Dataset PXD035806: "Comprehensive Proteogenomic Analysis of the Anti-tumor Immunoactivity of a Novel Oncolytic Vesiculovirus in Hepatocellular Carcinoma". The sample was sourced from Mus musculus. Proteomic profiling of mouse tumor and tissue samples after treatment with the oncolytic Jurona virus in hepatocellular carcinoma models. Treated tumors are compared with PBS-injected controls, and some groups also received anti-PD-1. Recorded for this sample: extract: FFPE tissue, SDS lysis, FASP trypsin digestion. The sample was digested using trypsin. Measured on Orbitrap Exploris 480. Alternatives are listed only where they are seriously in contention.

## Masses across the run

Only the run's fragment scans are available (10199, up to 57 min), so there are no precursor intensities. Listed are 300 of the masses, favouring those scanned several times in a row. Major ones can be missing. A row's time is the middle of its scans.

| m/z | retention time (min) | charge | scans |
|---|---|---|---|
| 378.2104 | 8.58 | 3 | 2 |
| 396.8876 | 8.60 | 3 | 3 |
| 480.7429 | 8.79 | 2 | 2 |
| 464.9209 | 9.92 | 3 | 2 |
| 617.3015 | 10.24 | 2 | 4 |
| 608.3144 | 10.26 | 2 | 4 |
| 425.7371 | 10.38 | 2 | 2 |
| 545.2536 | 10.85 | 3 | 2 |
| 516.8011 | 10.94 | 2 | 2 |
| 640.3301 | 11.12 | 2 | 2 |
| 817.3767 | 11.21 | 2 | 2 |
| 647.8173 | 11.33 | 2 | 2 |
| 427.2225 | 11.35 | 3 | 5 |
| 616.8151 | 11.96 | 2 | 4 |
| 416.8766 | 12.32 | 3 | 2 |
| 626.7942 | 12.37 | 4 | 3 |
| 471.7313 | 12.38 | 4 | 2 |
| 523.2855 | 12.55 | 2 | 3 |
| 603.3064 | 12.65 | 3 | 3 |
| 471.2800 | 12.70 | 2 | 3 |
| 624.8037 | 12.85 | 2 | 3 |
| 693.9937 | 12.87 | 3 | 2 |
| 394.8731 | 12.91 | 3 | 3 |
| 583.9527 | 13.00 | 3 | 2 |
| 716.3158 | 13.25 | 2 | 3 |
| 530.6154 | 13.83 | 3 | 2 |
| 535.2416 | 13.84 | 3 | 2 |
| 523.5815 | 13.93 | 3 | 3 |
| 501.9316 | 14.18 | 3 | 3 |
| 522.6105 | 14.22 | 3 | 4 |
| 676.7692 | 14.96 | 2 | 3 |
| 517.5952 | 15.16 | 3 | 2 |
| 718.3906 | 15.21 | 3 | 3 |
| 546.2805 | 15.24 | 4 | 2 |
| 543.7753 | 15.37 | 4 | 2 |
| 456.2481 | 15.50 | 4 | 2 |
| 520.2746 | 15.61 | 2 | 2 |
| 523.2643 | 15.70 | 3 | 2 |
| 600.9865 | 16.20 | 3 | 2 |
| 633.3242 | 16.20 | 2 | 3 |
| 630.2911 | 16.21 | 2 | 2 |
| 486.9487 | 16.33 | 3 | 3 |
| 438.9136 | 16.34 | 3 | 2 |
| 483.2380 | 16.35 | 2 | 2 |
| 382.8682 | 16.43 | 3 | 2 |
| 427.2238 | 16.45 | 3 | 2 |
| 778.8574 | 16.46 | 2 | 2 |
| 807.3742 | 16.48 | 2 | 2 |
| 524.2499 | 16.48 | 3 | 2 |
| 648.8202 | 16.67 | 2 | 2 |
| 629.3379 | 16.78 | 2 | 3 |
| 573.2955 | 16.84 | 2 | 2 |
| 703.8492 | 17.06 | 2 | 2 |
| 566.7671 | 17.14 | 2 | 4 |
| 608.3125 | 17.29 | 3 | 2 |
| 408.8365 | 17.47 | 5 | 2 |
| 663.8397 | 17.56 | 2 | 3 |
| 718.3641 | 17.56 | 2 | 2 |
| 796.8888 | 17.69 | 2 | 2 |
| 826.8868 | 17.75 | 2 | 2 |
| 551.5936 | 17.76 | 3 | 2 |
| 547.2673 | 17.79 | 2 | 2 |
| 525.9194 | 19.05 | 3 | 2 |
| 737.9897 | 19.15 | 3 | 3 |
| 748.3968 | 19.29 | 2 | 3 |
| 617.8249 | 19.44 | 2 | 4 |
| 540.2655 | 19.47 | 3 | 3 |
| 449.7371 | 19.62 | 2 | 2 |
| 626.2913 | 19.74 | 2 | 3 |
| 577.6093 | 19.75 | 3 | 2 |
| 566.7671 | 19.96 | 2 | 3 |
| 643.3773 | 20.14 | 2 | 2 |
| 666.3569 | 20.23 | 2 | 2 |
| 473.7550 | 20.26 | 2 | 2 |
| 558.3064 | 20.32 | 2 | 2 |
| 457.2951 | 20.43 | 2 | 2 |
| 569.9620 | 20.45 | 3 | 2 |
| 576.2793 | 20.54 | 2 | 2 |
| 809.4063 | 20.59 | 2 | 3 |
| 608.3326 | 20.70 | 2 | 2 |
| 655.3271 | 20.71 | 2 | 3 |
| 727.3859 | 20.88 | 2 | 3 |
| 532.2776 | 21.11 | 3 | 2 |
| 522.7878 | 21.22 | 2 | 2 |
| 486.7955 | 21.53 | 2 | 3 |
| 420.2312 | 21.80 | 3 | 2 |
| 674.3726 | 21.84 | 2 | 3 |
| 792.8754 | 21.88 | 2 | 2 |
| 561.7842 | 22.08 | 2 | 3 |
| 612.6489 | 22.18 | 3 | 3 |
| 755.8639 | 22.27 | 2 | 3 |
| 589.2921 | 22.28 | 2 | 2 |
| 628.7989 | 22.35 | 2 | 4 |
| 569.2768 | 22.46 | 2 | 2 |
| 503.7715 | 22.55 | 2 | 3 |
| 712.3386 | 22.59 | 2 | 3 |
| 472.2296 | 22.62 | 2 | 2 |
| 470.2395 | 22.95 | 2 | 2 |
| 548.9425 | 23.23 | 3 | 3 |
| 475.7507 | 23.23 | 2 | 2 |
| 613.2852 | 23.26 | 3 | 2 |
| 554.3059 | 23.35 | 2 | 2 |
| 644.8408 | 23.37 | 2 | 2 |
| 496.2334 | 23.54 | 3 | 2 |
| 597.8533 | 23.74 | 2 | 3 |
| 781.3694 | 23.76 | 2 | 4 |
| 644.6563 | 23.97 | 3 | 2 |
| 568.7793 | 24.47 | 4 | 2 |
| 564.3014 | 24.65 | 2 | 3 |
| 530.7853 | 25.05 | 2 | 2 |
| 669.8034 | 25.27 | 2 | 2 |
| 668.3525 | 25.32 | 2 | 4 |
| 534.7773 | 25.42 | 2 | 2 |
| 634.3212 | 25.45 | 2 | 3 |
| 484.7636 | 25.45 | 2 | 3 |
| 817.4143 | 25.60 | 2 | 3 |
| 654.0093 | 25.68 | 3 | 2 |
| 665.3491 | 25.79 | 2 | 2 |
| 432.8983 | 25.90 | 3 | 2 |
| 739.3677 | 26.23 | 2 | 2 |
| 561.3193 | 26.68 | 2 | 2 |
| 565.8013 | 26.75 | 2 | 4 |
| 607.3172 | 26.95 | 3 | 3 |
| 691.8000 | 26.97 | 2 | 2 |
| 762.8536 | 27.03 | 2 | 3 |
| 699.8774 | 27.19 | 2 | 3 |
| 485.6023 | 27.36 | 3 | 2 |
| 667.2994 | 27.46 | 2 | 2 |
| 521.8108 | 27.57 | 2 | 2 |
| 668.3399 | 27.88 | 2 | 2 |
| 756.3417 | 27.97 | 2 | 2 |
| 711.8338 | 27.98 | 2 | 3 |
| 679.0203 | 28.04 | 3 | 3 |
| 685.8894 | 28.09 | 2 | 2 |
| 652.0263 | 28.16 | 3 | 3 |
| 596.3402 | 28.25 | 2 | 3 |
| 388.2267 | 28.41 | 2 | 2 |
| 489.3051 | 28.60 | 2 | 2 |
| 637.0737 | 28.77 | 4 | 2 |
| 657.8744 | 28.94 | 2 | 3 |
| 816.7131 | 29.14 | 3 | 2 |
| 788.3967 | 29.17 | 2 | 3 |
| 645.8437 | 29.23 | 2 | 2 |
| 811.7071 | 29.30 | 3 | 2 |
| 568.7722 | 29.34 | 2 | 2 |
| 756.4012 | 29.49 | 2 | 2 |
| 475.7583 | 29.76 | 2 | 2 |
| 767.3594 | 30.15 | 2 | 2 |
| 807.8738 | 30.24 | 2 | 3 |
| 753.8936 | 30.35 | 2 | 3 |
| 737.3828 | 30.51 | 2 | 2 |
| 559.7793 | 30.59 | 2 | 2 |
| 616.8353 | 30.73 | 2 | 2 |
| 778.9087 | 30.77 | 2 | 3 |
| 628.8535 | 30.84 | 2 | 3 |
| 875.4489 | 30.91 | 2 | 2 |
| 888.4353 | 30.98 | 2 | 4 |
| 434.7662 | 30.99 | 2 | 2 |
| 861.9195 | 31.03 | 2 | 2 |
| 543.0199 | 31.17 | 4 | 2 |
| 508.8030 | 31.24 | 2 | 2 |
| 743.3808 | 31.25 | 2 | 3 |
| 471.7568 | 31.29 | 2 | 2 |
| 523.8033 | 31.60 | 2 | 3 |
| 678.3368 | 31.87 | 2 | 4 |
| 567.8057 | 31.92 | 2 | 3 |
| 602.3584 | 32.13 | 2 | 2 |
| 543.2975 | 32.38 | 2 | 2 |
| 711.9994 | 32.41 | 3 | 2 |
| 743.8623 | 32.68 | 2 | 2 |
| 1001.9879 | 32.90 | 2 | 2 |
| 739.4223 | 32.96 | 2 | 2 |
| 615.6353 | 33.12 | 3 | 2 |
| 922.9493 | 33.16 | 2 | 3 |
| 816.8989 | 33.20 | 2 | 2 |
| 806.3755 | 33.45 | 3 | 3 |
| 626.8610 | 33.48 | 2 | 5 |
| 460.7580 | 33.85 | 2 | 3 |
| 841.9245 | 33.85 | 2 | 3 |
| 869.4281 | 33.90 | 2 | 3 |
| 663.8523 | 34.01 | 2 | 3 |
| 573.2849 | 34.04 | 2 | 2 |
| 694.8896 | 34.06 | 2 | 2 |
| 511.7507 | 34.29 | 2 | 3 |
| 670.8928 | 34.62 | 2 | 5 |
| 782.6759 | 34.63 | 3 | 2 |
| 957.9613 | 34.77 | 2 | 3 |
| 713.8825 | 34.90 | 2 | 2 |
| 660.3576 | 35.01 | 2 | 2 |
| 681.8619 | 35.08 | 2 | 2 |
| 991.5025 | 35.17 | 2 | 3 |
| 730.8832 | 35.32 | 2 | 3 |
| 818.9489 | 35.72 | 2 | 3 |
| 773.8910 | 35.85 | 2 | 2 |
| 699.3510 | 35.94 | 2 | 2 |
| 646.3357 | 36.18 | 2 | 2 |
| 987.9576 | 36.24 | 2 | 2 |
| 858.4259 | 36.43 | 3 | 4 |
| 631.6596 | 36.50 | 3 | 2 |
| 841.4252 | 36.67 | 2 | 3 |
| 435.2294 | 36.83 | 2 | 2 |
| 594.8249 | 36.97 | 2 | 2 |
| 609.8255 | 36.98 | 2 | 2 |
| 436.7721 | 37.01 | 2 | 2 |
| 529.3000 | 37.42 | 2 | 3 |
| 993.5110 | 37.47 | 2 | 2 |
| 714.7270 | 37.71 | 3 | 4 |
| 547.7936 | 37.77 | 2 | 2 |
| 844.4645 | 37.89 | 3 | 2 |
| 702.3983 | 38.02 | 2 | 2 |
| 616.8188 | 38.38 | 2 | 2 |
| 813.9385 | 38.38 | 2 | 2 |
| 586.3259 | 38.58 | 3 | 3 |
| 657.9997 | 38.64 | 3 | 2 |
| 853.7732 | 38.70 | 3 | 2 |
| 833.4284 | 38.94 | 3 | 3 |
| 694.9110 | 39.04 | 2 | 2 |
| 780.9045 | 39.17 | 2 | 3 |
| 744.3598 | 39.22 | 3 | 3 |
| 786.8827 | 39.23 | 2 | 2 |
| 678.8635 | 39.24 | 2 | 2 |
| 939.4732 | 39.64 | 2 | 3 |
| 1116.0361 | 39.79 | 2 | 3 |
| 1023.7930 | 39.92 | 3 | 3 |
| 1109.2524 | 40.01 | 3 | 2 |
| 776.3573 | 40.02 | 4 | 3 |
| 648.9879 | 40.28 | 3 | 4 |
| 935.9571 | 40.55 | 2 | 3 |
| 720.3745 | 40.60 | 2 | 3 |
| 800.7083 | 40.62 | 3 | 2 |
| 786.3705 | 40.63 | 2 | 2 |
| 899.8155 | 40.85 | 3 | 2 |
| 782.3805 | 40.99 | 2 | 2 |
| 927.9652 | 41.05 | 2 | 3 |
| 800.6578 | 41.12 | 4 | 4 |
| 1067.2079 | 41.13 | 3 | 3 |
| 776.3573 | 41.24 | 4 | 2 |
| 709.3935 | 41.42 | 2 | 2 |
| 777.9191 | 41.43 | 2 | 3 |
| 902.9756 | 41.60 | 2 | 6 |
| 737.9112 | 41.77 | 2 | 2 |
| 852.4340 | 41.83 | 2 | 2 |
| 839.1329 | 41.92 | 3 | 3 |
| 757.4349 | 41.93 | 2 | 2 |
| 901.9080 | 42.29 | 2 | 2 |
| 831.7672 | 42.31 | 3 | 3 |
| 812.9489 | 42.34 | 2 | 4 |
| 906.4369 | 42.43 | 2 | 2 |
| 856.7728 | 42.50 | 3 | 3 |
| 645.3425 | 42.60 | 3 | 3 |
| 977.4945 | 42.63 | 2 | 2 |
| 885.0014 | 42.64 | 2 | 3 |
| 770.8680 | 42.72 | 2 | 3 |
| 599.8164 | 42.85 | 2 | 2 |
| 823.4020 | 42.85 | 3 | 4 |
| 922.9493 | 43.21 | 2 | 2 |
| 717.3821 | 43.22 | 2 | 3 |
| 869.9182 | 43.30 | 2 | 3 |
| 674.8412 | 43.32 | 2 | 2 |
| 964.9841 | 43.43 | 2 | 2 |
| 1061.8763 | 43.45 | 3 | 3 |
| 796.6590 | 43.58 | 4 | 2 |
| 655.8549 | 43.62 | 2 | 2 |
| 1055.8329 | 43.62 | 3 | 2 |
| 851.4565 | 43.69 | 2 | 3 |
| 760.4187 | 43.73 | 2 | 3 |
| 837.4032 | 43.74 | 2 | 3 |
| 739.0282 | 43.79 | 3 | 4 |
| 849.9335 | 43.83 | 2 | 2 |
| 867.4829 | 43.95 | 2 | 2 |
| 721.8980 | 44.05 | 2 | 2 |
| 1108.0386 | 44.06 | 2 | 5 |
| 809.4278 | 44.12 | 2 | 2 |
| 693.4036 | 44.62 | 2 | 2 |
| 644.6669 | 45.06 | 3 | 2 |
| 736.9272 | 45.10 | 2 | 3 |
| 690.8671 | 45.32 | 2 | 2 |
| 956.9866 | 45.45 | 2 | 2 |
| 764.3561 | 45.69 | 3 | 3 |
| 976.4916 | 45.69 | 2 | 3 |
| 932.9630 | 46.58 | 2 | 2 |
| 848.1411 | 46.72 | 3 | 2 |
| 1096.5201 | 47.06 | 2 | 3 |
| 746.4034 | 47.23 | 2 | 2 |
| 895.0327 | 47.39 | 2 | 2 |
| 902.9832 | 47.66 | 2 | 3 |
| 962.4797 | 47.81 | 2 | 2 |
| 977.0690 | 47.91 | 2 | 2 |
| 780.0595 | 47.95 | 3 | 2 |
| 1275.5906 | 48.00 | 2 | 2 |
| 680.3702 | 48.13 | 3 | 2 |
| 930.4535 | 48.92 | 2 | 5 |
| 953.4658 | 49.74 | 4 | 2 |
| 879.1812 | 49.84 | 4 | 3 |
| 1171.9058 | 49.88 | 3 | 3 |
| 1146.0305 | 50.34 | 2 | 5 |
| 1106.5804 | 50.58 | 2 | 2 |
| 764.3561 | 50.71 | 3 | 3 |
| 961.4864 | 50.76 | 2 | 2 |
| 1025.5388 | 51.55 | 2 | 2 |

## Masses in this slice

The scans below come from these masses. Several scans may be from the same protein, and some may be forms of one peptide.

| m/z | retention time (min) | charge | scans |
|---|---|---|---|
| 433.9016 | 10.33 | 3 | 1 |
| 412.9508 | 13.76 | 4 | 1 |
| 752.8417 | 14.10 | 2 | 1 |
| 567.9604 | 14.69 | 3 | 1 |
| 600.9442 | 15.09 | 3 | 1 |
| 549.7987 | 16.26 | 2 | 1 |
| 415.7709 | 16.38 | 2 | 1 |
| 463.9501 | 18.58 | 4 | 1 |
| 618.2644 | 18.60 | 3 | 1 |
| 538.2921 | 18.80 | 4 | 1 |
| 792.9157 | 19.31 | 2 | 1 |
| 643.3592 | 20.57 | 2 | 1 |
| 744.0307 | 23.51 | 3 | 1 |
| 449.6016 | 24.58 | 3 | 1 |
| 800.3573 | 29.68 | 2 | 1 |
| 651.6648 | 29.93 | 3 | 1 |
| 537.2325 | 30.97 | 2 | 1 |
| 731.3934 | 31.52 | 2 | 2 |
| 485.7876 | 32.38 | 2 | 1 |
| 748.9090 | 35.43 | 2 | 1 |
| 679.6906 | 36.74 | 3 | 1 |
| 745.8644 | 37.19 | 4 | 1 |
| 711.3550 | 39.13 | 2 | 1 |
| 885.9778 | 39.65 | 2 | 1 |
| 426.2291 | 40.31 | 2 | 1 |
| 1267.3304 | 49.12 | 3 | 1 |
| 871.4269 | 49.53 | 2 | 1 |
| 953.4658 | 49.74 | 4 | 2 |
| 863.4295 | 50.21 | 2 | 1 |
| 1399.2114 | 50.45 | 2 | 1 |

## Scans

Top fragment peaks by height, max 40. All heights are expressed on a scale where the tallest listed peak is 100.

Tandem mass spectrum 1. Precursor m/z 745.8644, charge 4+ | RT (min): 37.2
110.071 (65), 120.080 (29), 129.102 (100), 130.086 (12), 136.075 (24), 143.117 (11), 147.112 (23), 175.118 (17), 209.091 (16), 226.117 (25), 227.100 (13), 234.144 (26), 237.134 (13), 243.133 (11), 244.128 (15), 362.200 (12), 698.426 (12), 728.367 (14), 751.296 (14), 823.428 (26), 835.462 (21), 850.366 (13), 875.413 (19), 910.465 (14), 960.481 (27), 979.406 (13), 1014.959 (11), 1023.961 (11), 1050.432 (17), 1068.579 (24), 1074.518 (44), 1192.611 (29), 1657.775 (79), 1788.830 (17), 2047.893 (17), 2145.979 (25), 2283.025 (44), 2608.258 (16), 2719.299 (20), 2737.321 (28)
Suggested sequence: DKELLVHVEEMPEDQLDHSFQVQSK [near certain]
Source protein: Guanylate-binding protein 7 (Gbp7, Q91Z40)
Annotation: imm. H (110.071); imm. F (120.080); y1-H2O (129.102); y1-NH3 (130.086); y1 (147.112); b2-H2O (226.117); b2-NH3 (227.100); y2 (234.144); int. VH (237.134); int. EL (243.133); b2 (244.128); y3 (362.200); y7 (823.428); b7 (835.462); y8 (960.481); y17-H2O++ (1014.959); y17++ (1023.961); b10 (1192.611); y14 (1657.775); y15 (1788.830); y18 (2145.979); y19 (2283.025); y22 (2608.258); y23-H2O (2719.299); y23 (2737.321)

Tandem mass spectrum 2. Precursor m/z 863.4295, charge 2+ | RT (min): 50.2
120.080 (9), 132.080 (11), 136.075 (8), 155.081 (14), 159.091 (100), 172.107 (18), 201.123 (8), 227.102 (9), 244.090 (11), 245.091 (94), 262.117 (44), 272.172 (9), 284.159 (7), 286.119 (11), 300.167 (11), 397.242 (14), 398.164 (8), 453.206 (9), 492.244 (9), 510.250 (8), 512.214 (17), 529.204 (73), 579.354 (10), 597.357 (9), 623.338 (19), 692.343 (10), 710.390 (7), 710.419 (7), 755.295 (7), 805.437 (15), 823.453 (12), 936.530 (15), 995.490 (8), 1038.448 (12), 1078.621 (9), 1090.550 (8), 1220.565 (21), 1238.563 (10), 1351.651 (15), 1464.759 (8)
Suggested sequence: GADPGMPEPSVLSLLWG [near certain]
Source protein: Mitochondrial import receptor subunit TOM7 homolog (Tomm7, Q9D173)
Annotation: int. PG (155.081); imm. W (159.091); int. LS (201.123); int. PE (227.102); b3 (244.090); y2 (262.117); int. LW-CO (272.172); int. PSV (284.159); int. PGM (286.119); int. LW (300.167); int. PSVL (397.242); b5 (398.164); int. PEPSV (510.250); int. PGMPE (512.214); b6 (529.204); int. PSVLSL (597.357); int. PEPSVL (623.338); b8 (755.295); b11 (1038.448); b13 (1238.563); b14 (1351.651)

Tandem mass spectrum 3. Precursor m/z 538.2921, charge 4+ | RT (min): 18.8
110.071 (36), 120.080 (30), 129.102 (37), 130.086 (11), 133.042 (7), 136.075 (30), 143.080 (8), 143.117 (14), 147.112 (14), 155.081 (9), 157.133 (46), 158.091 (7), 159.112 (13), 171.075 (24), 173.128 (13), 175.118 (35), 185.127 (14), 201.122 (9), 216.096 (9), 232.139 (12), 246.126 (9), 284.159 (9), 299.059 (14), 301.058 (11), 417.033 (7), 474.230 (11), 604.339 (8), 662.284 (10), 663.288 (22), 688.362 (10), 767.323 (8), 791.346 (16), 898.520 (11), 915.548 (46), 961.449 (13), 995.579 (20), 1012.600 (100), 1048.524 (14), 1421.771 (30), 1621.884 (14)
Suggested sequence: ALENTSISQGHPPPVPRPPR [very likely]
Source protein: Three-prime repair exonuclease 1 (Trex1, Q91XB0)
Annotation: imm. H (110.071); a2 (157.133); y1-NH3 (158.091); int. SI-CO (173.128); y1 (175.118); b2 (185.127); int. SI (201.122); int. NT (216.096); y8-NH3 (898.520); y8 (915.548); y9-NH3 (995.579); y9 (1012.600); y13 (1421.771); y15 (1621.884)

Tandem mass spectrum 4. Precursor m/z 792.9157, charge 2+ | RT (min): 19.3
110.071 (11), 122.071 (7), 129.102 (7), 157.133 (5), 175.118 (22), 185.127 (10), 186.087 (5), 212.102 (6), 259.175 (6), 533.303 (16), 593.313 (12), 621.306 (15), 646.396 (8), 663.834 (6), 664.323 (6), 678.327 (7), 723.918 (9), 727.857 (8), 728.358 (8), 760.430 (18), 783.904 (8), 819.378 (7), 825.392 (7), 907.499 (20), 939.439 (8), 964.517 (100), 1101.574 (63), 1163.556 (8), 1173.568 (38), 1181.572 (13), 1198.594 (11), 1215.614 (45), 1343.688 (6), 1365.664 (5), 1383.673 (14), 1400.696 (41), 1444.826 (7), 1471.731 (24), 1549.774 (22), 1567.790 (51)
Suggested sequence: LAGQNHGFNLGTTVR [near certain]
Source protein: Guanylate-binding protein 7 (Gbp7, Q91Z40)
Annotation: imm. H (110.071); a2 (157.133); y1 (175.118); b2 (185.127); int. GQ (186.087); y5 (533.303); a6 (593.313); b6 (621.306); y12-NH3++ (663.834); b7 (678.327); y14-NH3++ (727.857); y14-NH3++ isotope (728.358); y7 (760.430); precursor-H2O++ (783.904); b8 (825.392); y8 (907.499); b9 (939.439); y9 (964.517); y10 (1101.574); y11-NH3 (1198.594); y11 (1215.614); y12 (1343.688); y13-NH3 (1383.673); y13 (1400.696); y14 (1471.731)

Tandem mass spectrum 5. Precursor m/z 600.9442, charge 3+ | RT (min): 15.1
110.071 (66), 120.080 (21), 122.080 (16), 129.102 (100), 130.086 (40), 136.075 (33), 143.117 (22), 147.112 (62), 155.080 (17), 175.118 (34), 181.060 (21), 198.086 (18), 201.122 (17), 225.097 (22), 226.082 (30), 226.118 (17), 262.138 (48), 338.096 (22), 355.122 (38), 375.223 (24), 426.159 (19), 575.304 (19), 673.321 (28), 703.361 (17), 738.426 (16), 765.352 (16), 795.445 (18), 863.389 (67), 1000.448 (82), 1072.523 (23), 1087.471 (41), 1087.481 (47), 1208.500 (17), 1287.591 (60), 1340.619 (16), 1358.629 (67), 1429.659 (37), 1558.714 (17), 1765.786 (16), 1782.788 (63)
Suggested sequence: QNEAASLSHC[Carbamidomethyl]QAELDK [near certain]
Source protein: Guanylate-binding protein 7 (Gbp7, Q91Z40)
Annotation: imm. H (110.071); y1-H2O (129.102); y1-NH3 (130.086); y1 (147.112); int. SL (201.122); b2-H2O (225.097); b2-NH3 (226.082); y2 (262.138); b3-NH3 (355.122); y3 (375.223); b4-NH3 (426.159); y5 (575.304); y6 (703.361); y7 (863.389); y8 (1000.448); y9 (1087.481); b11-H2O (1208.500); y11 (1287.591); y12-H2O (1340.619); y12 (1358.629); y13 (1429.659); y14 (1558.714)

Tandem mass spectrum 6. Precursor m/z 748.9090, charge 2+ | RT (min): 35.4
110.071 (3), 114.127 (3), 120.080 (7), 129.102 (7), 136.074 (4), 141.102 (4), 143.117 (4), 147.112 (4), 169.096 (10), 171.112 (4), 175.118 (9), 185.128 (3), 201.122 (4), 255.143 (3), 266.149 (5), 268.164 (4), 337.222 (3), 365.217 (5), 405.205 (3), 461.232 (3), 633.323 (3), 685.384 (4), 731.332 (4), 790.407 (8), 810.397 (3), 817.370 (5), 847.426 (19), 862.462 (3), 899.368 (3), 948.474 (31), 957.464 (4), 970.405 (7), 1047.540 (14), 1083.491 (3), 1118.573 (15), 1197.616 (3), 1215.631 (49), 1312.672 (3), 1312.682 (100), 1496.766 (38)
Suggested sequence: IAPPAVTGPLEFER [near certain]
Source protein: Microsomal glutathione S-transferase 2 (Mgst2, A2RST1)
Annotation: imm. F (120.080); int. AP-CO (141.102); int. AV-CO (143.117); int. AP (169.096); int. AV (171.112); y1 (175.118); b2 (185.128); int. VT (201.122); int. APP (266.149); int. PAV (268.164); int. PPAV (365.217); y6 (790.407); y7 (847.426); y8 (948.474); y9 (1047.540); y10 (1118.573); y11-H2O (1197.616); y11 (1215.631); y12 (1312.682)

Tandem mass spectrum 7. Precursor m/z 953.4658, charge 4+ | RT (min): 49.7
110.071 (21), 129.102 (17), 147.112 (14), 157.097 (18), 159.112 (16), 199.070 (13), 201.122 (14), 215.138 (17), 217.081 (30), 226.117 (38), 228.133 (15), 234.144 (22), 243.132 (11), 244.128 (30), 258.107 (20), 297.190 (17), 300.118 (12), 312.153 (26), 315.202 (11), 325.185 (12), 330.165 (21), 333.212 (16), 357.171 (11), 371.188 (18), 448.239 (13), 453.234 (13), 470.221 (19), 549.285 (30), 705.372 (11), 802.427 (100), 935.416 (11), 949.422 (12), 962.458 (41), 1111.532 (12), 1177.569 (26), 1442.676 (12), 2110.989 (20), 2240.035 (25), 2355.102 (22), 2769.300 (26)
Suggested sequence: VGSVQELSELSETVLETLHDAMHETLC[Carbamidomethyl]PGVTDVSK [very likely]
Source protein: Collagen alpha-3(VI) chain (Col6a3, E9PWQ3)
Annotation: imm. H (110.071); a2 (129.102); y1 (147.112); b2 (157.097); int. SE-H2O (199.070); int. LS (201.122); int. TL (215.138); int. SE (217.081); b3-H2O (226.117); int. VQ (228.133); y2 (234.144); int. EL (243.132); b3 (244.128); int. QE (258.107); int. ELS-H2O (312.153); y3-H2O (315.202); b4-H2O (325.185); int. ELS (330.165); y3 (333.212); int. QEL (371.188); y4 (448.239); int. PGVTD (470.221); y5 (549.285); y7 (705.372); y8 (802.427); y9 (962.458); y13 (1442.676); y19 (2110.989); y20 (2240.035); y25 (2769.300)

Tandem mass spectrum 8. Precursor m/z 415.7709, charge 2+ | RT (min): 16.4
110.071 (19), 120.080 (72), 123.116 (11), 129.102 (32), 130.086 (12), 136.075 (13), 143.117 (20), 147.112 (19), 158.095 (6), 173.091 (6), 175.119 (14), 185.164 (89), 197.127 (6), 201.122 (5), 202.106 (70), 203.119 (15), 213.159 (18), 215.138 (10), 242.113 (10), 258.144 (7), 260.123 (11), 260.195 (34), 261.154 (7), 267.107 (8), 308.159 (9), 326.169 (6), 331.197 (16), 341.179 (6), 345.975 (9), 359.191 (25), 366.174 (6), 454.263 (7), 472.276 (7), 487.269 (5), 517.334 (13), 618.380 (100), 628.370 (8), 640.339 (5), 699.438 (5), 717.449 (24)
Suggested sequence: LVTTGVLK [near certain]
Source protein: Histone H1.0 (H1-0, P10922)
Annotation: y1-H2O (129.102); y1-NH3 (130.086); y1 (147.112); a2 (185.164); int. VT (201.122); b2 (213.159); int. TTG-H2O (242.113); int. TGV (258.144); int. TTG (260.123); y2 (260.195); int. VTTG (359.191); b5-H2O (454.263); b5 (472.276); y5 (517.334); y6 (618.380); y7-H2O (699.438); y7 (717.449)

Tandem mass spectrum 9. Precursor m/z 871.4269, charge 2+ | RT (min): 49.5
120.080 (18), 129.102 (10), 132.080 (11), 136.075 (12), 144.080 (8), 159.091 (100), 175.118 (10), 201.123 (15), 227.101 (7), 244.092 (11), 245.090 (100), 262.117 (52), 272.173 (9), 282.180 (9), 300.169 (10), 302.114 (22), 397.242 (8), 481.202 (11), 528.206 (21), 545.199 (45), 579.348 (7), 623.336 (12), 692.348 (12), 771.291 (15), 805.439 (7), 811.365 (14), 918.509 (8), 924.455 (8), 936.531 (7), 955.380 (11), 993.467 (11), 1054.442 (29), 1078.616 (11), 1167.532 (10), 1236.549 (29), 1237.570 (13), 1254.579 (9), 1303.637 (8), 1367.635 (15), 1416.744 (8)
Against scan 2, the neutral mass is about 15.99 Da heavier. The peaks in common include scan 2's b3 and y2. Moved by the same mass: scan 2's b6 to 545.199, b8 to 771.291, b11 to 1054.442, b13 to 1254.579, b14 to 1367.635.
Suggested sequence: GADPGM[Oxidation]PEPSVLSLLWG [near certain]
Source protein: Mitochondrial import receptor subunit TOM7 homolog (Tomm7, Q9D173)
Annotation: imm. W (159.091); int. LS (201.123); int. PE (227.101); b3 (244.092); y2 (262.117); int. LW-CO (272.173); int. LW (300.169); int. PGM[Oxidation] (302.114); int. PSVL (397.242); b6-CH4SO (481.202); int. PGM[Oxidation]PE (528.206); b6 (545.199); int. PEPSVL (623.336); b8 (771.291); b10 (955.380); b11 (1054.442); b12 (1167.532); b13-H2O (1236.549); b13 (1254.579); b14-CH4SO (1303.637); b14 (1367.635)

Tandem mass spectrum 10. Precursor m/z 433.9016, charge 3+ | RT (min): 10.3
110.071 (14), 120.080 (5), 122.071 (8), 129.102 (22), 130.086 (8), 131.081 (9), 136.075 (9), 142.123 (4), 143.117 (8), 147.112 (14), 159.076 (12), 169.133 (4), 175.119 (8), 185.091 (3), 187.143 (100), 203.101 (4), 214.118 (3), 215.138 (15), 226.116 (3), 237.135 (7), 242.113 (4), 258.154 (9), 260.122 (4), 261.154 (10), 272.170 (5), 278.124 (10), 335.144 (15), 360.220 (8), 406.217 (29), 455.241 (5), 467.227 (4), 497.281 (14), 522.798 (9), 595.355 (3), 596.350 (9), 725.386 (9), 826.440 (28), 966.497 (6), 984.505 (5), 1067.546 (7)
Suggested sequence: TLTGTTEVHVNK [near certain]
Source protein: Collagen alpha-3(VI) chain (Col6a3, E9PWQ3)
Annotation: imm. H (110.071); y1-H2O (129.102); y1-NH3 (130.086); y2++ (131.081); y1 (147.112); int. TG (159.076); int. TT-H2O (185.091); a2 (187.143); int. TT (203.101); int. VN (214.118); b2 (215.138); int. VH (237.135); int. TGT-H2O (242.113); int. TGT (260.122); y2 (261.154); y3 (360.220); y8-H2O++ (455.241); y4 (497.281); y5 (596.350); y6 (725.386); y7 (826.440); y9-H2O (966.497); y9 (984.505); y10-H2O (1067.546)

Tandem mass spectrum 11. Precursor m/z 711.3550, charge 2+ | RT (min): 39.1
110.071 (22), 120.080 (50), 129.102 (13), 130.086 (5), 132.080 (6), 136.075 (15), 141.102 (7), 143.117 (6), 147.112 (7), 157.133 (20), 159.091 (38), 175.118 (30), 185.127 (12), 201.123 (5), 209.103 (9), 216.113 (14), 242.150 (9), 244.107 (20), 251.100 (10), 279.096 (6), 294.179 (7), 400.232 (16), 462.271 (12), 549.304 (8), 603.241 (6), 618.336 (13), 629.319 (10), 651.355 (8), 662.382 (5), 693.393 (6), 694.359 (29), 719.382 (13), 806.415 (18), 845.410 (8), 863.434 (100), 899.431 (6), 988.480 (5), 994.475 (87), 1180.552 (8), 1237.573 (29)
Suggested sequence: ALGWMGSTGAALMR [near certain]
Source protein: Cytoplasmic 60S subunit biogenesis factor ZNF622 (Znf622, Q91VY9)
Annotation: a2 (157.133); imm. W (159.091); y1 (175.118); b2 (185.127); int. GW-CO (216.113); b3 (242.150); int. GW (244.107); y6 (618.336); y7 (719.382); y8 (806.415); y9 (863.434); y10 (994.475); y11 (1180.552); y12 (1237.573)

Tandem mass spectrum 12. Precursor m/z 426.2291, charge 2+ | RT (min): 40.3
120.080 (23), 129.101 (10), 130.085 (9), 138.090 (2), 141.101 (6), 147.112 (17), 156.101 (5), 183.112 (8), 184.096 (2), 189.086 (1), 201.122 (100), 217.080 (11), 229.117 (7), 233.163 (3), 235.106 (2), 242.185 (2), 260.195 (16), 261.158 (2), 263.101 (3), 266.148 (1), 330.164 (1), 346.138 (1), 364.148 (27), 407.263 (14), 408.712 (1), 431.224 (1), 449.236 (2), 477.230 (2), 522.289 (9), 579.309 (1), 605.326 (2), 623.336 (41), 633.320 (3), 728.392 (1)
Suggested sequence: DLTDFLK [near certain]
Source protein: Collagen alpha-3(VI) chain (Col6a3, E9PWQ3)
Annotation: imm. F (120.080); y1-H2O (129.101); y1-NH3 (130.085); y1 (147.112); int. TD-CO (189.086); a2 (201.122); int. TD (217.080); b2 (229.117); int. FL-CO (233.163); int. DF-CO (235.106); y2-H2O (242.185); y2 (260.195); int. FL (261.158); int. DF (263.101); b3 (330.164); int. TDF-H2O (346.138); int. TDF (364.148); y3 (407.263); int. LTDF (477.230); y4 (522.289); y5-H2O (605.326); y5 (623.336)

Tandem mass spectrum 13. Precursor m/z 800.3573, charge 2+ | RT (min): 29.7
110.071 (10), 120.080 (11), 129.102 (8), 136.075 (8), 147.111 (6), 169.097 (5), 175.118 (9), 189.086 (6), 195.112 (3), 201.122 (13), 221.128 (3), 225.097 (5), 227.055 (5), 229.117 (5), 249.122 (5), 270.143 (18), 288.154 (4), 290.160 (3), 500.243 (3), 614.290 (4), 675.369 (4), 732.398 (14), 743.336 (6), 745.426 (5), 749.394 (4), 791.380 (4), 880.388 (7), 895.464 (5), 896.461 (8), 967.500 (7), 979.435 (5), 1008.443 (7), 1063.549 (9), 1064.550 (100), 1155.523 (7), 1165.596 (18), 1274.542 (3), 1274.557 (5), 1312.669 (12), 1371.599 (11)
Suggested sequence: DISEFQHEEFYR [near certain]
Source protein: Heat shock protein 75 kDa, mitochondrial (Trap1, Q9CQN1)
Annotation: imm. H (110.071); imm. F (120.080); imm. Y (136.075); y1 (175.118); a2 (201.122); b2 (229.117); a3 (288.154); y4 (614.290); y5 (743.336); y6 (880.388); y7 (1008.443); y8 (1155.523); y10 (1371.599)

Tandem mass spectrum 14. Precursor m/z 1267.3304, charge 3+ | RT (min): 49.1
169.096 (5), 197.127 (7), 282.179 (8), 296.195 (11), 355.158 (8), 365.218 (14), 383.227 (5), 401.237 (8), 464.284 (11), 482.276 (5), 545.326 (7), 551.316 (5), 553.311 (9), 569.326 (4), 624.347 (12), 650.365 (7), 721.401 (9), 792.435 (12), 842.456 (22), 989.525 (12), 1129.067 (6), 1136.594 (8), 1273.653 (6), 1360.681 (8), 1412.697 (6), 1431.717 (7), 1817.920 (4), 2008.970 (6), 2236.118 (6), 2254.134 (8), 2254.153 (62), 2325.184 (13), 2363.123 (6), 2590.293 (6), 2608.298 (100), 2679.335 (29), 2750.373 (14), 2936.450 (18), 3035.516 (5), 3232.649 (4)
Suggested sequence: VSLTPAPVVWAAPGEAPPELLC[Carbamidomethyl]LASHFFPAEGLEVK [very likely]
Source protein: Tapasin (Tapbp, Q9R233)
Annotation: b2-H2O (169.096); int. PV (197.127); b3-H2O (282.179); int. PVV (296.195); int. APGE (355.158); int. PAPV (365.218); b4-H2O (383.227); b4 (401.237); int. PAPVV (464.284); int. PVVW (482.276); y5 (545.326); b6-H2O (551.316); int. PVVWA (553.311); b6 (569.326); int. PVVWAA (624.347); int. PAPVVW (650.365); y8 (842.456); y9 (989.525); y10 (1136.594); y11 (1273.653); y12 (1360.681); y13 (1431.717); y16 (1817.920); y20-H2O (2236.118); y20 (2254.153); y21 (2325.184); y24-H2O (2590.293); y24 (2608.298); y25 (2679.335); y26 (2750.373); y27 (2936.450); y28 (3035.516)

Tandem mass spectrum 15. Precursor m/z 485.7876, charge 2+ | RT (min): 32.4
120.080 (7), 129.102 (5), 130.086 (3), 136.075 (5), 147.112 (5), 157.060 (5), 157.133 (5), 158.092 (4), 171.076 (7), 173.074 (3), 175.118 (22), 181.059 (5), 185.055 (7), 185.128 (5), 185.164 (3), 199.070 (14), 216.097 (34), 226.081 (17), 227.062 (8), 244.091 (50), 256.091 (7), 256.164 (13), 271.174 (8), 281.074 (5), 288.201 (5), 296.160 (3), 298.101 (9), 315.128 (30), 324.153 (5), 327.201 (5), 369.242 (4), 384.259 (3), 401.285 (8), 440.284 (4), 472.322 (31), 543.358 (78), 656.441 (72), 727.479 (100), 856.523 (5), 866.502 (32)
Suggested sequence: NEALAALLR [near certain]
Source protein: Plastin-3 (Pls3, Q99K51)
Annotation: int. AL-CO (157.133); y1-NH3 (158.092); y1 (175.118); int. AL (185.128); a2 (216.097); b2-H2O (226.081); b2-NH3 (227.062); b2 (244.091); int. ALA (256.164); y2-NH3 (271.174); y2 (288.201); b3-NH3 (298.101); b3 (315.128); int. ALAA (327.201); y3-NH3 (384.259); y3 (401.285); y4 (472.322); y5 (543.358); y6 (656.441); y7 (727.479); y8 (856.523)

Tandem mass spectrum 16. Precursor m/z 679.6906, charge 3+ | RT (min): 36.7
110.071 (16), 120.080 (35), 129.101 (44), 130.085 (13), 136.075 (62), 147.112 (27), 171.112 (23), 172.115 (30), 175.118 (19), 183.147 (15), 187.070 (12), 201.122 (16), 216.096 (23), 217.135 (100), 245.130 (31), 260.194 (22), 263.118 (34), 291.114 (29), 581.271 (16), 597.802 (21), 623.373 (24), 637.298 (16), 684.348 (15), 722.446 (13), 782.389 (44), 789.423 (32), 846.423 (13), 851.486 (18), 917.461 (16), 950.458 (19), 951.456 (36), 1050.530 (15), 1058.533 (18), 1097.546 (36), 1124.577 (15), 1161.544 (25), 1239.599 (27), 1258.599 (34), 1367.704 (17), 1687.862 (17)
Suggested sequence: MLSQPLKDSDAEVYSIIK [near certain]
Source protein: Serine hydroxymethyltransferase, cytosolic (Shmt1, P50431)
Annotation: y1-H2O (129.101); y1-NH3 (130.085); imm. Y (136.075); y1 (147.112); int. DA (187.070); int. LS (201.122); int. SQ (216.096); a2 (217.135); b2 (245.130); y2 (260.194); y5 (623.373); y12++ (684.348); y6 (722.446); y14++ (789.423); y7 (851.486); b10-H2O (1097.546); y10 (1124.577); y11 (1239.599); y12 (1367.704); y15-H2O (1687.862)

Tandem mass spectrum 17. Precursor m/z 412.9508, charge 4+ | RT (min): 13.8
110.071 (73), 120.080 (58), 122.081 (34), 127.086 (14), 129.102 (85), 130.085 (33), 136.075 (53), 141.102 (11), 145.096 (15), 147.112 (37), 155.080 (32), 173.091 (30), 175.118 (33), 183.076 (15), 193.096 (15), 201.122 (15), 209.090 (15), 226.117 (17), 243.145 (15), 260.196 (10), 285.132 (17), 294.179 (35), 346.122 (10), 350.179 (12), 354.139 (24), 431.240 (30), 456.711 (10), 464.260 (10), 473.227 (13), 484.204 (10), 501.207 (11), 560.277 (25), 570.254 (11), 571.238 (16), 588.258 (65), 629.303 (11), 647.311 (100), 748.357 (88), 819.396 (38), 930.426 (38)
Suggested sequence: NKTEDLEATSEHFK [near certain]
Source protein: Vesicle-associated membrane protein 8 (Vamp8, O70404)
Annotation: imm. H (110.071); imm. F (120.080); y1-H2O (129.102); y1-NH3 (130.085); int. AT-CO (145.096); y1 (147.112); int. AT-H2O (155.080); int. AT (173.091); b2-NH3 (226.117); b2 (243.145); int. HF (285.132); y2 (294.179); int. TED (346.122); int. SEH (354.139); y3 (431.240); b4 (473.227); int. SEHF (501.207); y4 (560.277); b5-H2O (570.254); b5-NH3 (571.238); b5 (588.258); y5-H2O (629.303); y5 (647.311); y6 (748.357); y7 (819.396); y8-H2O (930.426)

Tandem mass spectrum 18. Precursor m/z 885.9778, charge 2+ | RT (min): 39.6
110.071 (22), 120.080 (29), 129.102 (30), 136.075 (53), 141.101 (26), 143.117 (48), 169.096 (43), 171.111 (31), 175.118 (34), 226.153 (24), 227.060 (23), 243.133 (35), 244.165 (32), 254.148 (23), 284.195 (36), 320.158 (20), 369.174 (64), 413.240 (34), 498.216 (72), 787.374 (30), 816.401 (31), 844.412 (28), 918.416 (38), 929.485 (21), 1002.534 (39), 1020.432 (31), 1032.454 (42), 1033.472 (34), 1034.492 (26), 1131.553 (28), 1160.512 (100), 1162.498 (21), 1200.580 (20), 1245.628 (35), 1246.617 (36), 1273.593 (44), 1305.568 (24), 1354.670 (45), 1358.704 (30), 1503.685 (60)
Suggested sequence: GILEINETSSVLEAAPK [very likely]
Source protein: Interferon-activable protein 211 (Ifi211, P0DOV1) (or a close relative)
Annotation: y1-H2O (129.102); a2 (143.117); b2 (171.111); y2-H2O (226.153); y2 (244.165); b3 (284.195); b4 (413.240); y10 (1002.534); y12 (1245.628); y13 (1358.704)

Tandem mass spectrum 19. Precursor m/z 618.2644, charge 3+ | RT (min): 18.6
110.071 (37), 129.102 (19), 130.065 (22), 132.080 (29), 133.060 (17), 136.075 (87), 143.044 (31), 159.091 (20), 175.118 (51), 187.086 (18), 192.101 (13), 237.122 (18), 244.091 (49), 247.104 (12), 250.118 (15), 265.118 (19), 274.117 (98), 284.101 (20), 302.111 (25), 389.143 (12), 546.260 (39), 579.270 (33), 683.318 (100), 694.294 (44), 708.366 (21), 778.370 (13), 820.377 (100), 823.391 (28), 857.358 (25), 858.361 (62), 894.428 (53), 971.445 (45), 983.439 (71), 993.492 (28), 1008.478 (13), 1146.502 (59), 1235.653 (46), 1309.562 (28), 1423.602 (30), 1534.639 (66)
Suggested sequence: DWQNYYYHHQQDR [near certain]
Source protein: Heterogeneous nuclear ribonucleoprotein U-like protein 2 (Hnrnpul2, Q00PI9)
Annotation: imm. H (110.071); imm. Y (136.075); imm. W (159.091); y1 (175.118); int. QD (244.091); y4-NH3++ (265.118); a2 (274.117); b2-H2O (284.101); b2 (302.111); y4 (546.260); y5 (683.318); y6 (820.377); y7 (983.439); y8 (1146.502); y9 (1309.562); y10 (1423.602); y11-NH3 (1534.639)

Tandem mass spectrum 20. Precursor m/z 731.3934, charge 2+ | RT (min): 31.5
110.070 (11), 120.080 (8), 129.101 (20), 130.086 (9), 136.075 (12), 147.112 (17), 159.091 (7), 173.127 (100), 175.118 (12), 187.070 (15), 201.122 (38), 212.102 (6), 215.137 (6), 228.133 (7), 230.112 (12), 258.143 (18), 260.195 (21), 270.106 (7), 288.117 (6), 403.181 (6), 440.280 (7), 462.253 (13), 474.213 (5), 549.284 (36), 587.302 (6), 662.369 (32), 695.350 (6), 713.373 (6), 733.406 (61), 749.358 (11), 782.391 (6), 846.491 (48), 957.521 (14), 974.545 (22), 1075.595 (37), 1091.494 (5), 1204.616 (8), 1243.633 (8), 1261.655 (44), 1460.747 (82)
Suggested sequence: SLGETQLALSSDLK [near certain]
Source protein: Cytoskeleton-associated protein 4 (Ckap4, Q8BMK4)
Annotation: y1-H2O (129.101); y1-NH3 (130.086); y1 (147.112); a2 (173.127); int. GE (187.070); b2 (201.122); int. TQ-H2O (212.102); int. TQ (230.112); b3 (258.143); y2 (260.195); int. GET-H2O (270.106); int. GET (288.117); int. LSSD (403.181); y4 (462.253); y5 (549.284); y6 (662.369); y7 (733.406); y8 (846.491); y9-NH3 (957.521); y9 (974.545); y10 (1075.595); y12 (1261.655)

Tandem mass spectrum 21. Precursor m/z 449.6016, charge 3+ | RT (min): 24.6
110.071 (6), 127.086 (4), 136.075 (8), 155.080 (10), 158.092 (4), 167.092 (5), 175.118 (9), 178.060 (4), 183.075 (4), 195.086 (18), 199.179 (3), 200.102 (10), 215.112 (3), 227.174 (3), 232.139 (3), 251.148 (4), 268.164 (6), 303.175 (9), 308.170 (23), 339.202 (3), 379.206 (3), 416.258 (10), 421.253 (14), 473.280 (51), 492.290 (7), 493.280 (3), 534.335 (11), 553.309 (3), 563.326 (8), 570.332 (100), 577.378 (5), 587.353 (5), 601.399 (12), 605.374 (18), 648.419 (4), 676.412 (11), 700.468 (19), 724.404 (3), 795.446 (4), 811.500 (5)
Suggested sequence: GHLLLAATPGLAGR [near certain]
Source protein: Tapasin (Tapbp, Q9R233)
Annotation: imm. H (110.071); int. PG-CO (127.086); int. PG (155.080); y1-NH3 (158.092); a2 (167.092); y1 (175.118); b2 (195.086); int. LL-CO (199.179); y2-NH3 (215.112); int. LL (227.174); y2 (232.139); int. HL (251.148); int. PGL (268.164); y3 (303.175); b3 (308.170); int. PGLA (339.202); y4 (416.258); b4 (421.253); y5 (473.280); b5 (534.335); y6-NH3 (553.309); y6 (570.332); a6 (577.378); b6 (605.374); a7 (648.419); b7 (676.412); y8-H2O (724.404); y9-H2O (795.446)

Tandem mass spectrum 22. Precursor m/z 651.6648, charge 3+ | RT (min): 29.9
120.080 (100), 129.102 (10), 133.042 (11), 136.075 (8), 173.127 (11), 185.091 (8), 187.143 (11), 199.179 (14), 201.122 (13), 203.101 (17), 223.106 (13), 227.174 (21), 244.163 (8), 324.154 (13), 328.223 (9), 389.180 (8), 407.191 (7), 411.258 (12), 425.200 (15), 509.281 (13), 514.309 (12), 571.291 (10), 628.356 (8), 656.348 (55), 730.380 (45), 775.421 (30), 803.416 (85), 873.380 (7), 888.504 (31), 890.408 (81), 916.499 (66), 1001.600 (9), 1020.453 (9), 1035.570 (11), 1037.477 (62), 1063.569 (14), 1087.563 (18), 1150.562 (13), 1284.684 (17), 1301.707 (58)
Suggested sequence: RPPSAFFLFC[Carbamidomethyl]SENRPK [near certain]
Source protein: High mobility group protein B2 (Hmgb2, P30681)
Annotation: imm. F (120.080); y1-H2O (129.102); imm. C(cam) (133.042); int. PS (185.091); y2 (244.163); b5 (509.281); y4 (514.309); a6 (628.356); b6 (656.348); y6 (730.380); a7 (775.421); b7 (803.416); y7-NH3 (873.380); a8 (888.504); y7 (890.408); b8 (916.499); y8-NH3 (1020.453); a9 (1035.570); y8 (1037.477); b9 (1063.569); y9 (1150.562)

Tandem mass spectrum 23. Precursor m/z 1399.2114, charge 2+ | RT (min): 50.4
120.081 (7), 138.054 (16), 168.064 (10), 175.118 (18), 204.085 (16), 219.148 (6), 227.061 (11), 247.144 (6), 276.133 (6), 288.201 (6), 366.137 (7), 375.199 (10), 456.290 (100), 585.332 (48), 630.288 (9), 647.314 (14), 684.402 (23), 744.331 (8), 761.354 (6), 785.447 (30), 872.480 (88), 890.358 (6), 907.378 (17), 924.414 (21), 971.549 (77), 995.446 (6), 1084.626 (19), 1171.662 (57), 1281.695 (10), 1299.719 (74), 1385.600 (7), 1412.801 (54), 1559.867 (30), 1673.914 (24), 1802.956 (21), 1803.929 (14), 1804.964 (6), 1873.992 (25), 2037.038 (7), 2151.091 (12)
Suggested sequence: VFQSNANYAENFIQSIVSTVEPALR [near certain]
Source protein: Phosphoglucomutase-1 (Pgm1, Q9D0F9)
Annotation: imm. F (120.081); y1 (175.118); a2 (219.148); b2 (247.144); int. FQ (276.133); y2 (288.201); b3 (375.199); y4 (456.290); y5 (585.332); b6-NH3 (630.288); b6 (647.314); y6 (684.402); b7-NH3 (744.331); b7 (761.354); y7 (785.447); y8 (872.480); b8 (924.414); y9 (971.549); b9 (995.446); y10 (1084.626); y11 (1171.662); y12 (1299.719); b12 (1385.600); y13 (1412.801); y14 (1559.867); y15 (1673.914); y16 (1802.956); y17 (1873.992); y18 (2037.038); y19 (2151.091)

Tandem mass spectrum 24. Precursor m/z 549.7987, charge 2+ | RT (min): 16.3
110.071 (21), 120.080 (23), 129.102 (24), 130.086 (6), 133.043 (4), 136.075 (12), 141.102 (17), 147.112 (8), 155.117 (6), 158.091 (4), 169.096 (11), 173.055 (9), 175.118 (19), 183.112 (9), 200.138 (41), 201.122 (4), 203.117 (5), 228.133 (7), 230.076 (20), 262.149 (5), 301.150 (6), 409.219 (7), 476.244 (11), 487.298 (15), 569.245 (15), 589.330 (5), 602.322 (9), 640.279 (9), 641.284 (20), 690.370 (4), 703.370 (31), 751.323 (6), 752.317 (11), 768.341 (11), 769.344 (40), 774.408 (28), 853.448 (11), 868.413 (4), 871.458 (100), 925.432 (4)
Suggested sequence: NLPATDAIQR [near certain]
Source protein: Extracellular matrix protein 1 (Ecm1, Q61508)
Annotation: int. PA-CO (141.102); y1-NH3 (158.091); int. PA (169.096); y1 (175.118); a2 (200.138); b2 (228.133); y4 (487.298); y5 (602.322); y6 (703.370); y7 (774.408); y8-H2O (853.448); y8 (871.458)
Further peaks fit a co-eluting peptide: DGGVQAC[Carbamidomethyl]FSR, charge 2, m/z 548.75; its peaks: b2 (173.055); b3 (230.076); y2 (262.149); y3 (409.219); y4 (569.245); y5 (640.279); y6 (768.341)

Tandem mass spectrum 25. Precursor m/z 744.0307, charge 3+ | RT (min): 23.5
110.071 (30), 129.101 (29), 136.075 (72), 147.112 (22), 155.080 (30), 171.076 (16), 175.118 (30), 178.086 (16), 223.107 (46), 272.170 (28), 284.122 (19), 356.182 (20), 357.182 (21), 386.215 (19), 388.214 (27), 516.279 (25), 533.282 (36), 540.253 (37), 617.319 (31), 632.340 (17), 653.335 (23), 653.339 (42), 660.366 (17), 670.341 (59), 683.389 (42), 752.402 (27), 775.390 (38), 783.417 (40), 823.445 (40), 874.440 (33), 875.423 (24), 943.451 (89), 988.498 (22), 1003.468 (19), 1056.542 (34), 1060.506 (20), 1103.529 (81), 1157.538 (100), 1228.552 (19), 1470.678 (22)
Suggested sequence: YSPAYAHLVAPGEEGATGAGPSK [very likely]
Source protein: Peroxisomal targeting signal 1 receptor (Pex5, O09012)
Annotation: imm. H (110.071); y1-H2O (129.101); imm. Y (136.075); y1 (147.112); a2 (223.107); int. PGE (284.122); y4 (388.214); y6 (516.279); int. PAYAH (540.253); y7 (617.319); int. PAYAHL (653.339); y8-H2O (670.341); y10 (874.440); y11 (1003.468); y12 (1060.506); y13 (1157.538)
Further peaks fit a co-eluting peptide: DSNNLC[Carbamidomethyl]LHFNPR, charge 2, m/z 743.85; its peaks: y1 (175.118); y2 (272.170); y3 (386.215); y4 (533.282); y7 (943.451); y8 (1056.542)

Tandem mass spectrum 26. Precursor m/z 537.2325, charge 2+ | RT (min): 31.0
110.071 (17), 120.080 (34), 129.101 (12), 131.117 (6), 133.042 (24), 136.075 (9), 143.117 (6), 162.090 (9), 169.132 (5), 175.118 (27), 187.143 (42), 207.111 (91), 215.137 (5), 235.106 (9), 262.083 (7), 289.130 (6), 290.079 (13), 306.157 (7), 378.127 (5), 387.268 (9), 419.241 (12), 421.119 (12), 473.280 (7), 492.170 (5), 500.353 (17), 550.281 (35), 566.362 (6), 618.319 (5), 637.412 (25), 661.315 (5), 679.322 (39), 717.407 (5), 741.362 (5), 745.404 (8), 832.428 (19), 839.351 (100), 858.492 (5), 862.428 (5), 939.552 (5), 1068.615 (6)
Suggested sequence: SFC[Carbamidomethyl]EMLMR [near certain]
Source protein: Class II histocompatibility antigen, M alpha chain (H2-DMa, P28078)
Annotation: imm. F (120.080); imm. C(cam) (133.042); y1 (175.118); a2 (207.111); b2 (235.106); int. C[Carbamidomethyl]E-CO (262.083); y2-NH3 (289.130); int. C[Carbamidomethyl]E (290.079); y2 (306.157); y3 (419.241); int. C[Carbamidomethyl]EM (421.119); y4 (550.281); y5-H2O (661.315); y5 (679.322); y6 (839.351)

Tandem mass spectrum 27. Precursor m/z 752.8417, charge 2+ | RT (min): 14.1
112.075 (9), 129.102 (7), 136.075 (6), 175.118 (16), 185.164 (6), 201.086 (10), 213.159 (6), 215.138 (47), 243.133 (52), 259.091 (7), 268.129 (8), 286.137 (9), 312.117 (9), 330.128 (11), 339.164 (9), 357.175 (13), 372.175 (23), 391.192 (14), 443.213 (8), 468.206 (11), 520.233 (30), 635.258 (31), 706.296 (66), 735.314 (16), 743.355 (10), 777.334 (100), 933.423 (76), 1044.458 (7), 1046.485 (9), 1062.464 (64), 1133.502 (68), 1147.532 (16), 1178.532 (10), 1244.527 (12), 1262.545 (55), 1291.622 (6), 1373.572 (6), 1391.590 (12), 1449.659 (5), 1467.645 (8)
Suggested sequence: LEEEEEGSAPATSR [very likely]
Source protein: Targeting protein for Xklp2 (Tpx2, A2APB8)
Annotation: y1 (175.118); a2 (215.138); b2 (243.133); int. PATS (357.175); b3 (372.175); y11 (1133.502); y12-H2O (1244.527); y12 (1262.545); y13-H2O (1373.572); y13 (1391.590)

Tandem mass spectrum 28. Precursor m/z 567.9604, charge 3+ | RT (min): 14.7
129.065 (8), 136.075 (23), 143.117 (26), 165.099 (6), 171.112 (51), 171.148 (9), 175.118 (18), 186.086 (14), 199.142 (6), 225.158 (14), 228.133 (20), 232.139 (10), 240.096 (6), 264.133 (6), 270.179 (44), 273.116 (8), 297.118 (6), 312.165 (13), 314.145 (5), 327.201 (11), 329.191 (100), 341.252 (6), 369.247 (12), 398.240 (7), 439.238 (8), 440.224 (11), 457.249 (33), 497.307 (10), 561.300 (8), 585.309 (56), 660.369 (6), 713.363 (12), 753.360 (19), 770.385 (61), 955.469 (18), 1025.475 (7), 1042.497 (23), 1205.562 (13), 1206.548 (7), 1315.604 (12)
Suggested sequence: VAVVQYSGQGQQQPGR [near certain]
Source protein: Collagen alpha-1(VI) chain (Col6a1, Q04857)
Annotation: imm. Y (136.075); a2 (143.117); y3++ (165.099); b2 (171.112); int. VV-CO (171.148); y1 (175.118); int. GQ (186.086); int. VV (199.142); int. VQ (228.133); y2 (232.139); b3 (270.179); int. SGQ (273.116); y3-NH3 (312.165); int. QGQ (314.145); int. VVQ (327.201); y3 (329.191); a4 (341.252); b4 (369.247); int. AVVQ (398.240); y4-H2O (439.238); y4-NH3 (440.224); y4 (457.249); b5 (497.307); y5 (585.309); b6 (660.369); y6 (713.363); y7-NH3 (753.360); y7 (770.385); y9 (955.469); y10-NH3 (1025.475); y10 (1042.497); y11 (1205.562); y12-H2O (1315.604)

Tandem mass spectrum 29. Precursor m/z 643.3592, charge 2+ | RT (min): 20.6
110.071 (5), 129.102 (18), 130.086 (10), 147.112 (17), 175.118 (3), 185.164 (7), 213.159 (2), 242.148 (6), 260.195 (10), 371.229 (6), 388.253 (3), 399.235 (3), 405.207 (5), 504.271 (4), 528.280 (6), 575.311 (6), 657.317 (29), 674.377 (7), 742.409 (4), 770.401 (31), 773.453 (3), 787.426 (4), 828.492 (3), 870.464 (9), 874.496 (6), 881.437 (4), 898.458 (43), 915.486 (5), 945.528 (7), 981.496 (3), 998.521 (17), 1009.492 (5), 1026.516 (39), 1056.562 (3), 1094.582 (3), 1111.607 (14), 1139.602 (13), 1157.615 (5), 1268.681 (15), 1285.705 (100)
Suggested sequence: RLEEELQQLK [near certain]
Source protein: Cytoskeleton-associated protein 4 (Ckap4, Q8BMK4)
Annotation: y1-H2O (129.102); y1-NH3 (130.086); y1 (147.112); int. LQ (242.148); y2 (260.195); y3-NH3 (371.229); y3 (388.253); b3 (399.235); b4 (528.280); b5 (657.317); a6 (742.409); b6 (770.401); a7 (870.464); b7-NH3 (881.437); b7 (898.458); a8 (998.521); b8-NH3 (1009.492); b8 (1026.516); a9 (1111.607); b9 (1139.602); precursor (1285.705)
Further peaks fit a co-eluting peptide: VLQATVVAVGSGGK, charge 2, m/z 643.38; its peaks: b2 (213.159); y5 (405.207); y6 (504.271); y7 (575.311); y8 (674.377); y9 (773.453); y10 (874.496); y11 (945.528)

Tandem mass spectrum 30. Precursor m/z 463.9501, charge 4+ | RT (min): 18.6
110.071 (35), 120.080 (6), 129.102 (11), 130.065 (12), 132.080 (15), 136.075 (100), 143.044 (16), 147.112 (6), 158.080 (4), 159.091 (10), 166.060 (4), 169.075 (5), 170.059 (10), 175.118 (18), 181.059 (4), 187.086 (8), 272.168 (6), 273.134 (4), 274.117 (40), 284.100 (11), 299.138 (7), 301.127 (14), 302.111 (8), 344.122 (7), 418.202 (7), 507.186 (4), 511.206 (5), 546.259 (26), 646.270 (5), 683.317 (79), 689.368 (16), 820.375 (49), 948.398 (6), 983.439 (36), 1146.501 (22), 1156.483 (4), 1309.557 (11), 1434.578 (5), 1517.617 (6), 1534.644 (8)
The same neutral mass as scan 19, at another charge and at about the same time. The peaks in common include that scan's b2, y1, y4, y5, y6, y7, y8 and y9.
Suggested sequence: DWQNYYYHHQQDR [near certain]
Source protein: Heterogeneous nuclear ribonucleoprotein U-like protein 2 (Hnrnpul2, Q00PI9)
Annotation: imm. H (110.071); imm. Y (136.075); imm. W (159.091); y1 (175.118); int. YH-CO (273.134); a2 (274.117); b2-H2O (284.100); int. YH (301.127); b2 (302.111); y3 (418.202); y4 (546.259); y5 (683.317); y6 (820.375); y7 (983.439); y8 (1146.501); y9 (1309.557); y11-NH3 (1534.644)

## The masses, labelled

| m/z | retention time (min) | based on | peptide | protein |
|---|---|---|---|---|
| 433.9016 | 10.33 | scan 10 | TLTGTTEVHVNK | Col6a3 |
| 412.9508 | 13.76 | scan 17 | NKTEDLEATSEHFK | Vamp8 |
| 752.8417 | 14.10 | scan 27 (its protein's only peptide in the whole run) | LEEEEEGSAPATSR | Tpx2 (rests on one peptide) |
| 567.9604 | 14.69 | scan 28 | VAVVQYSGQGQQQPGR | Col6a1 |
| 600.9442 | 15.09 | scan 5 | QNEAASLSHC[Carbamidomethyl]QAELDK | Gbp7 |
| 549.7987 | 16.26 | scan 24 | NLPATDAIQR | Ecm1 |
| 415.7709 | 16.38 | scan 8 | LVTTGVLK | H1-0 |
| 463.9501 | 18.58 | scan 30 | DWQNYYYHHQQDR | Hnrnpul2 |
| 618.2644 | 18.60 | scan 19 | DWQNYYYHHQQDR | Hnrnpul2 |
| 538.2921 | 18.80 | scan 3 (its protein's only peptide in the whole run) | ALENTSISQGHPPPVPRPPR | Trex1 (rests on one peptide) |
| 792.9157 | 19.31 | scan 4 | LAGQNHGFNLGTTVR | Gbp7 |
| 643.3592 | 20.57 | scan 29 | RLEEELQQLK | Ckap4 |
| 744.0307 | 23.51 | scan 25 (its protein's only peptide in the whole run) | YSPAYAHLVAPGEEGATGAGPSK | Pex5 (rests on one peptide) |
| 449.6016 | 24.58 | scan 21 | GHLLLAATPGLAGR | Tapbp |
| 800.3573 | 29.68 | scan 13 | DISEFQHEEFYR | Trap1 |
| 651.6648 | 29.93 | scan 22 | RPPSAFFLFC[Carbamidomethyl]SENRPK | Hmgb2 |
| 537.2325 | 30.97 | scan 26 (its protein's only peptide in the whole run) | SFC[Carbamidomethyl]EMLMR | H2-DMa (rests on one peptide) |
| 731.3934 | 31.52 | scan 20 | SLGETQLALSSDLK | Ckap4 |
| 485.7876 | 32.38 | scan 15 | NEALAALLR | Pls3 |
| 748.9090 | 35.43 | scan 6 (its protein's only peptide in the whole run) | IAPPAVTGPLEFER | Mgst2 (rests on one peptide) |
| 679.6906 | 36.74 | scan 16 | MLSQPLKDSDAEVYSIIK | Shmt1 |
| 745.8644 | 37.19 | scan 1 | DKELLVHVEEMPEDQLDHSFQVQSK | Gbp7 |
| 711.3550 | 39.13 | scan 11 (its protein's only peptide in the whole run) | ALGWMGSTGAALMR | Znf622 (rests on one peptide) |
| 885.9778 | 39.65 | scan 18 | GILEINETSSVLEAAPK | Ifi211 (or a close relative) |
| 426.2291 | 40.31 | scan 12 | DLTDFLK | Col6a3 |
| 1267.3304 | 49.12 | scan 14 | VSLTPAPVVWAAPGEAPPELLC[Carbamidomethyl]LASHFFPAEGLEVK | Tapbp |
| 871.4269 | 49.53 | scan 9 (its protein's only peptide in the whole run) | GADPGM[Oxidation]PEPSVLSLLWG | Tomm7 (rests on one peptide) |
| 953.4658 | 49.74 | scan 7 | VGSVQELSELSETVLETLHDAMHETLC[Carbamidomethyl]PGVTDVSK | Col6a3 |
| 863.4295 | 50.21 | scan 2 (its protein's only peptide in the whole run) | GADPGMPEPSVLSLLWG | Tomm7 (rests on one peptide) |
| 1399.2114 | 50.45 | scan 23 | VFQSNANYAENFIQSIVSTVEPALR | Pgm1 |

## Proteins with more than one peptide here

- Scans 1, 4 and 5: 3 peptides of Guanylate-binding protein 7 (Gbp7, Q91Z40). These scans cover residues 58-72, 242-266 and 397-412 of its 638 residues.
- Scans 7, 10 and 12: 3 peptides of Collagen alpha-3(VI) chain (Col6a3, E9PWQ3). These scans cover residues 625-636, 1796-1830 and 2570-2576 of its 3284 residues.
- Scans 14 and 21: 2 peptides of Tapasin (Tapbp, Q9R233). These scans cover residues 217-230 and 297-332 of its 465 residues.
- Scans 20 and 29: 2 peptides of Cytoskeleton-associated protein 4 (Ckap4, Q8BMK4). These scans cover residues 352-361 and 450-463 of its 575 residues.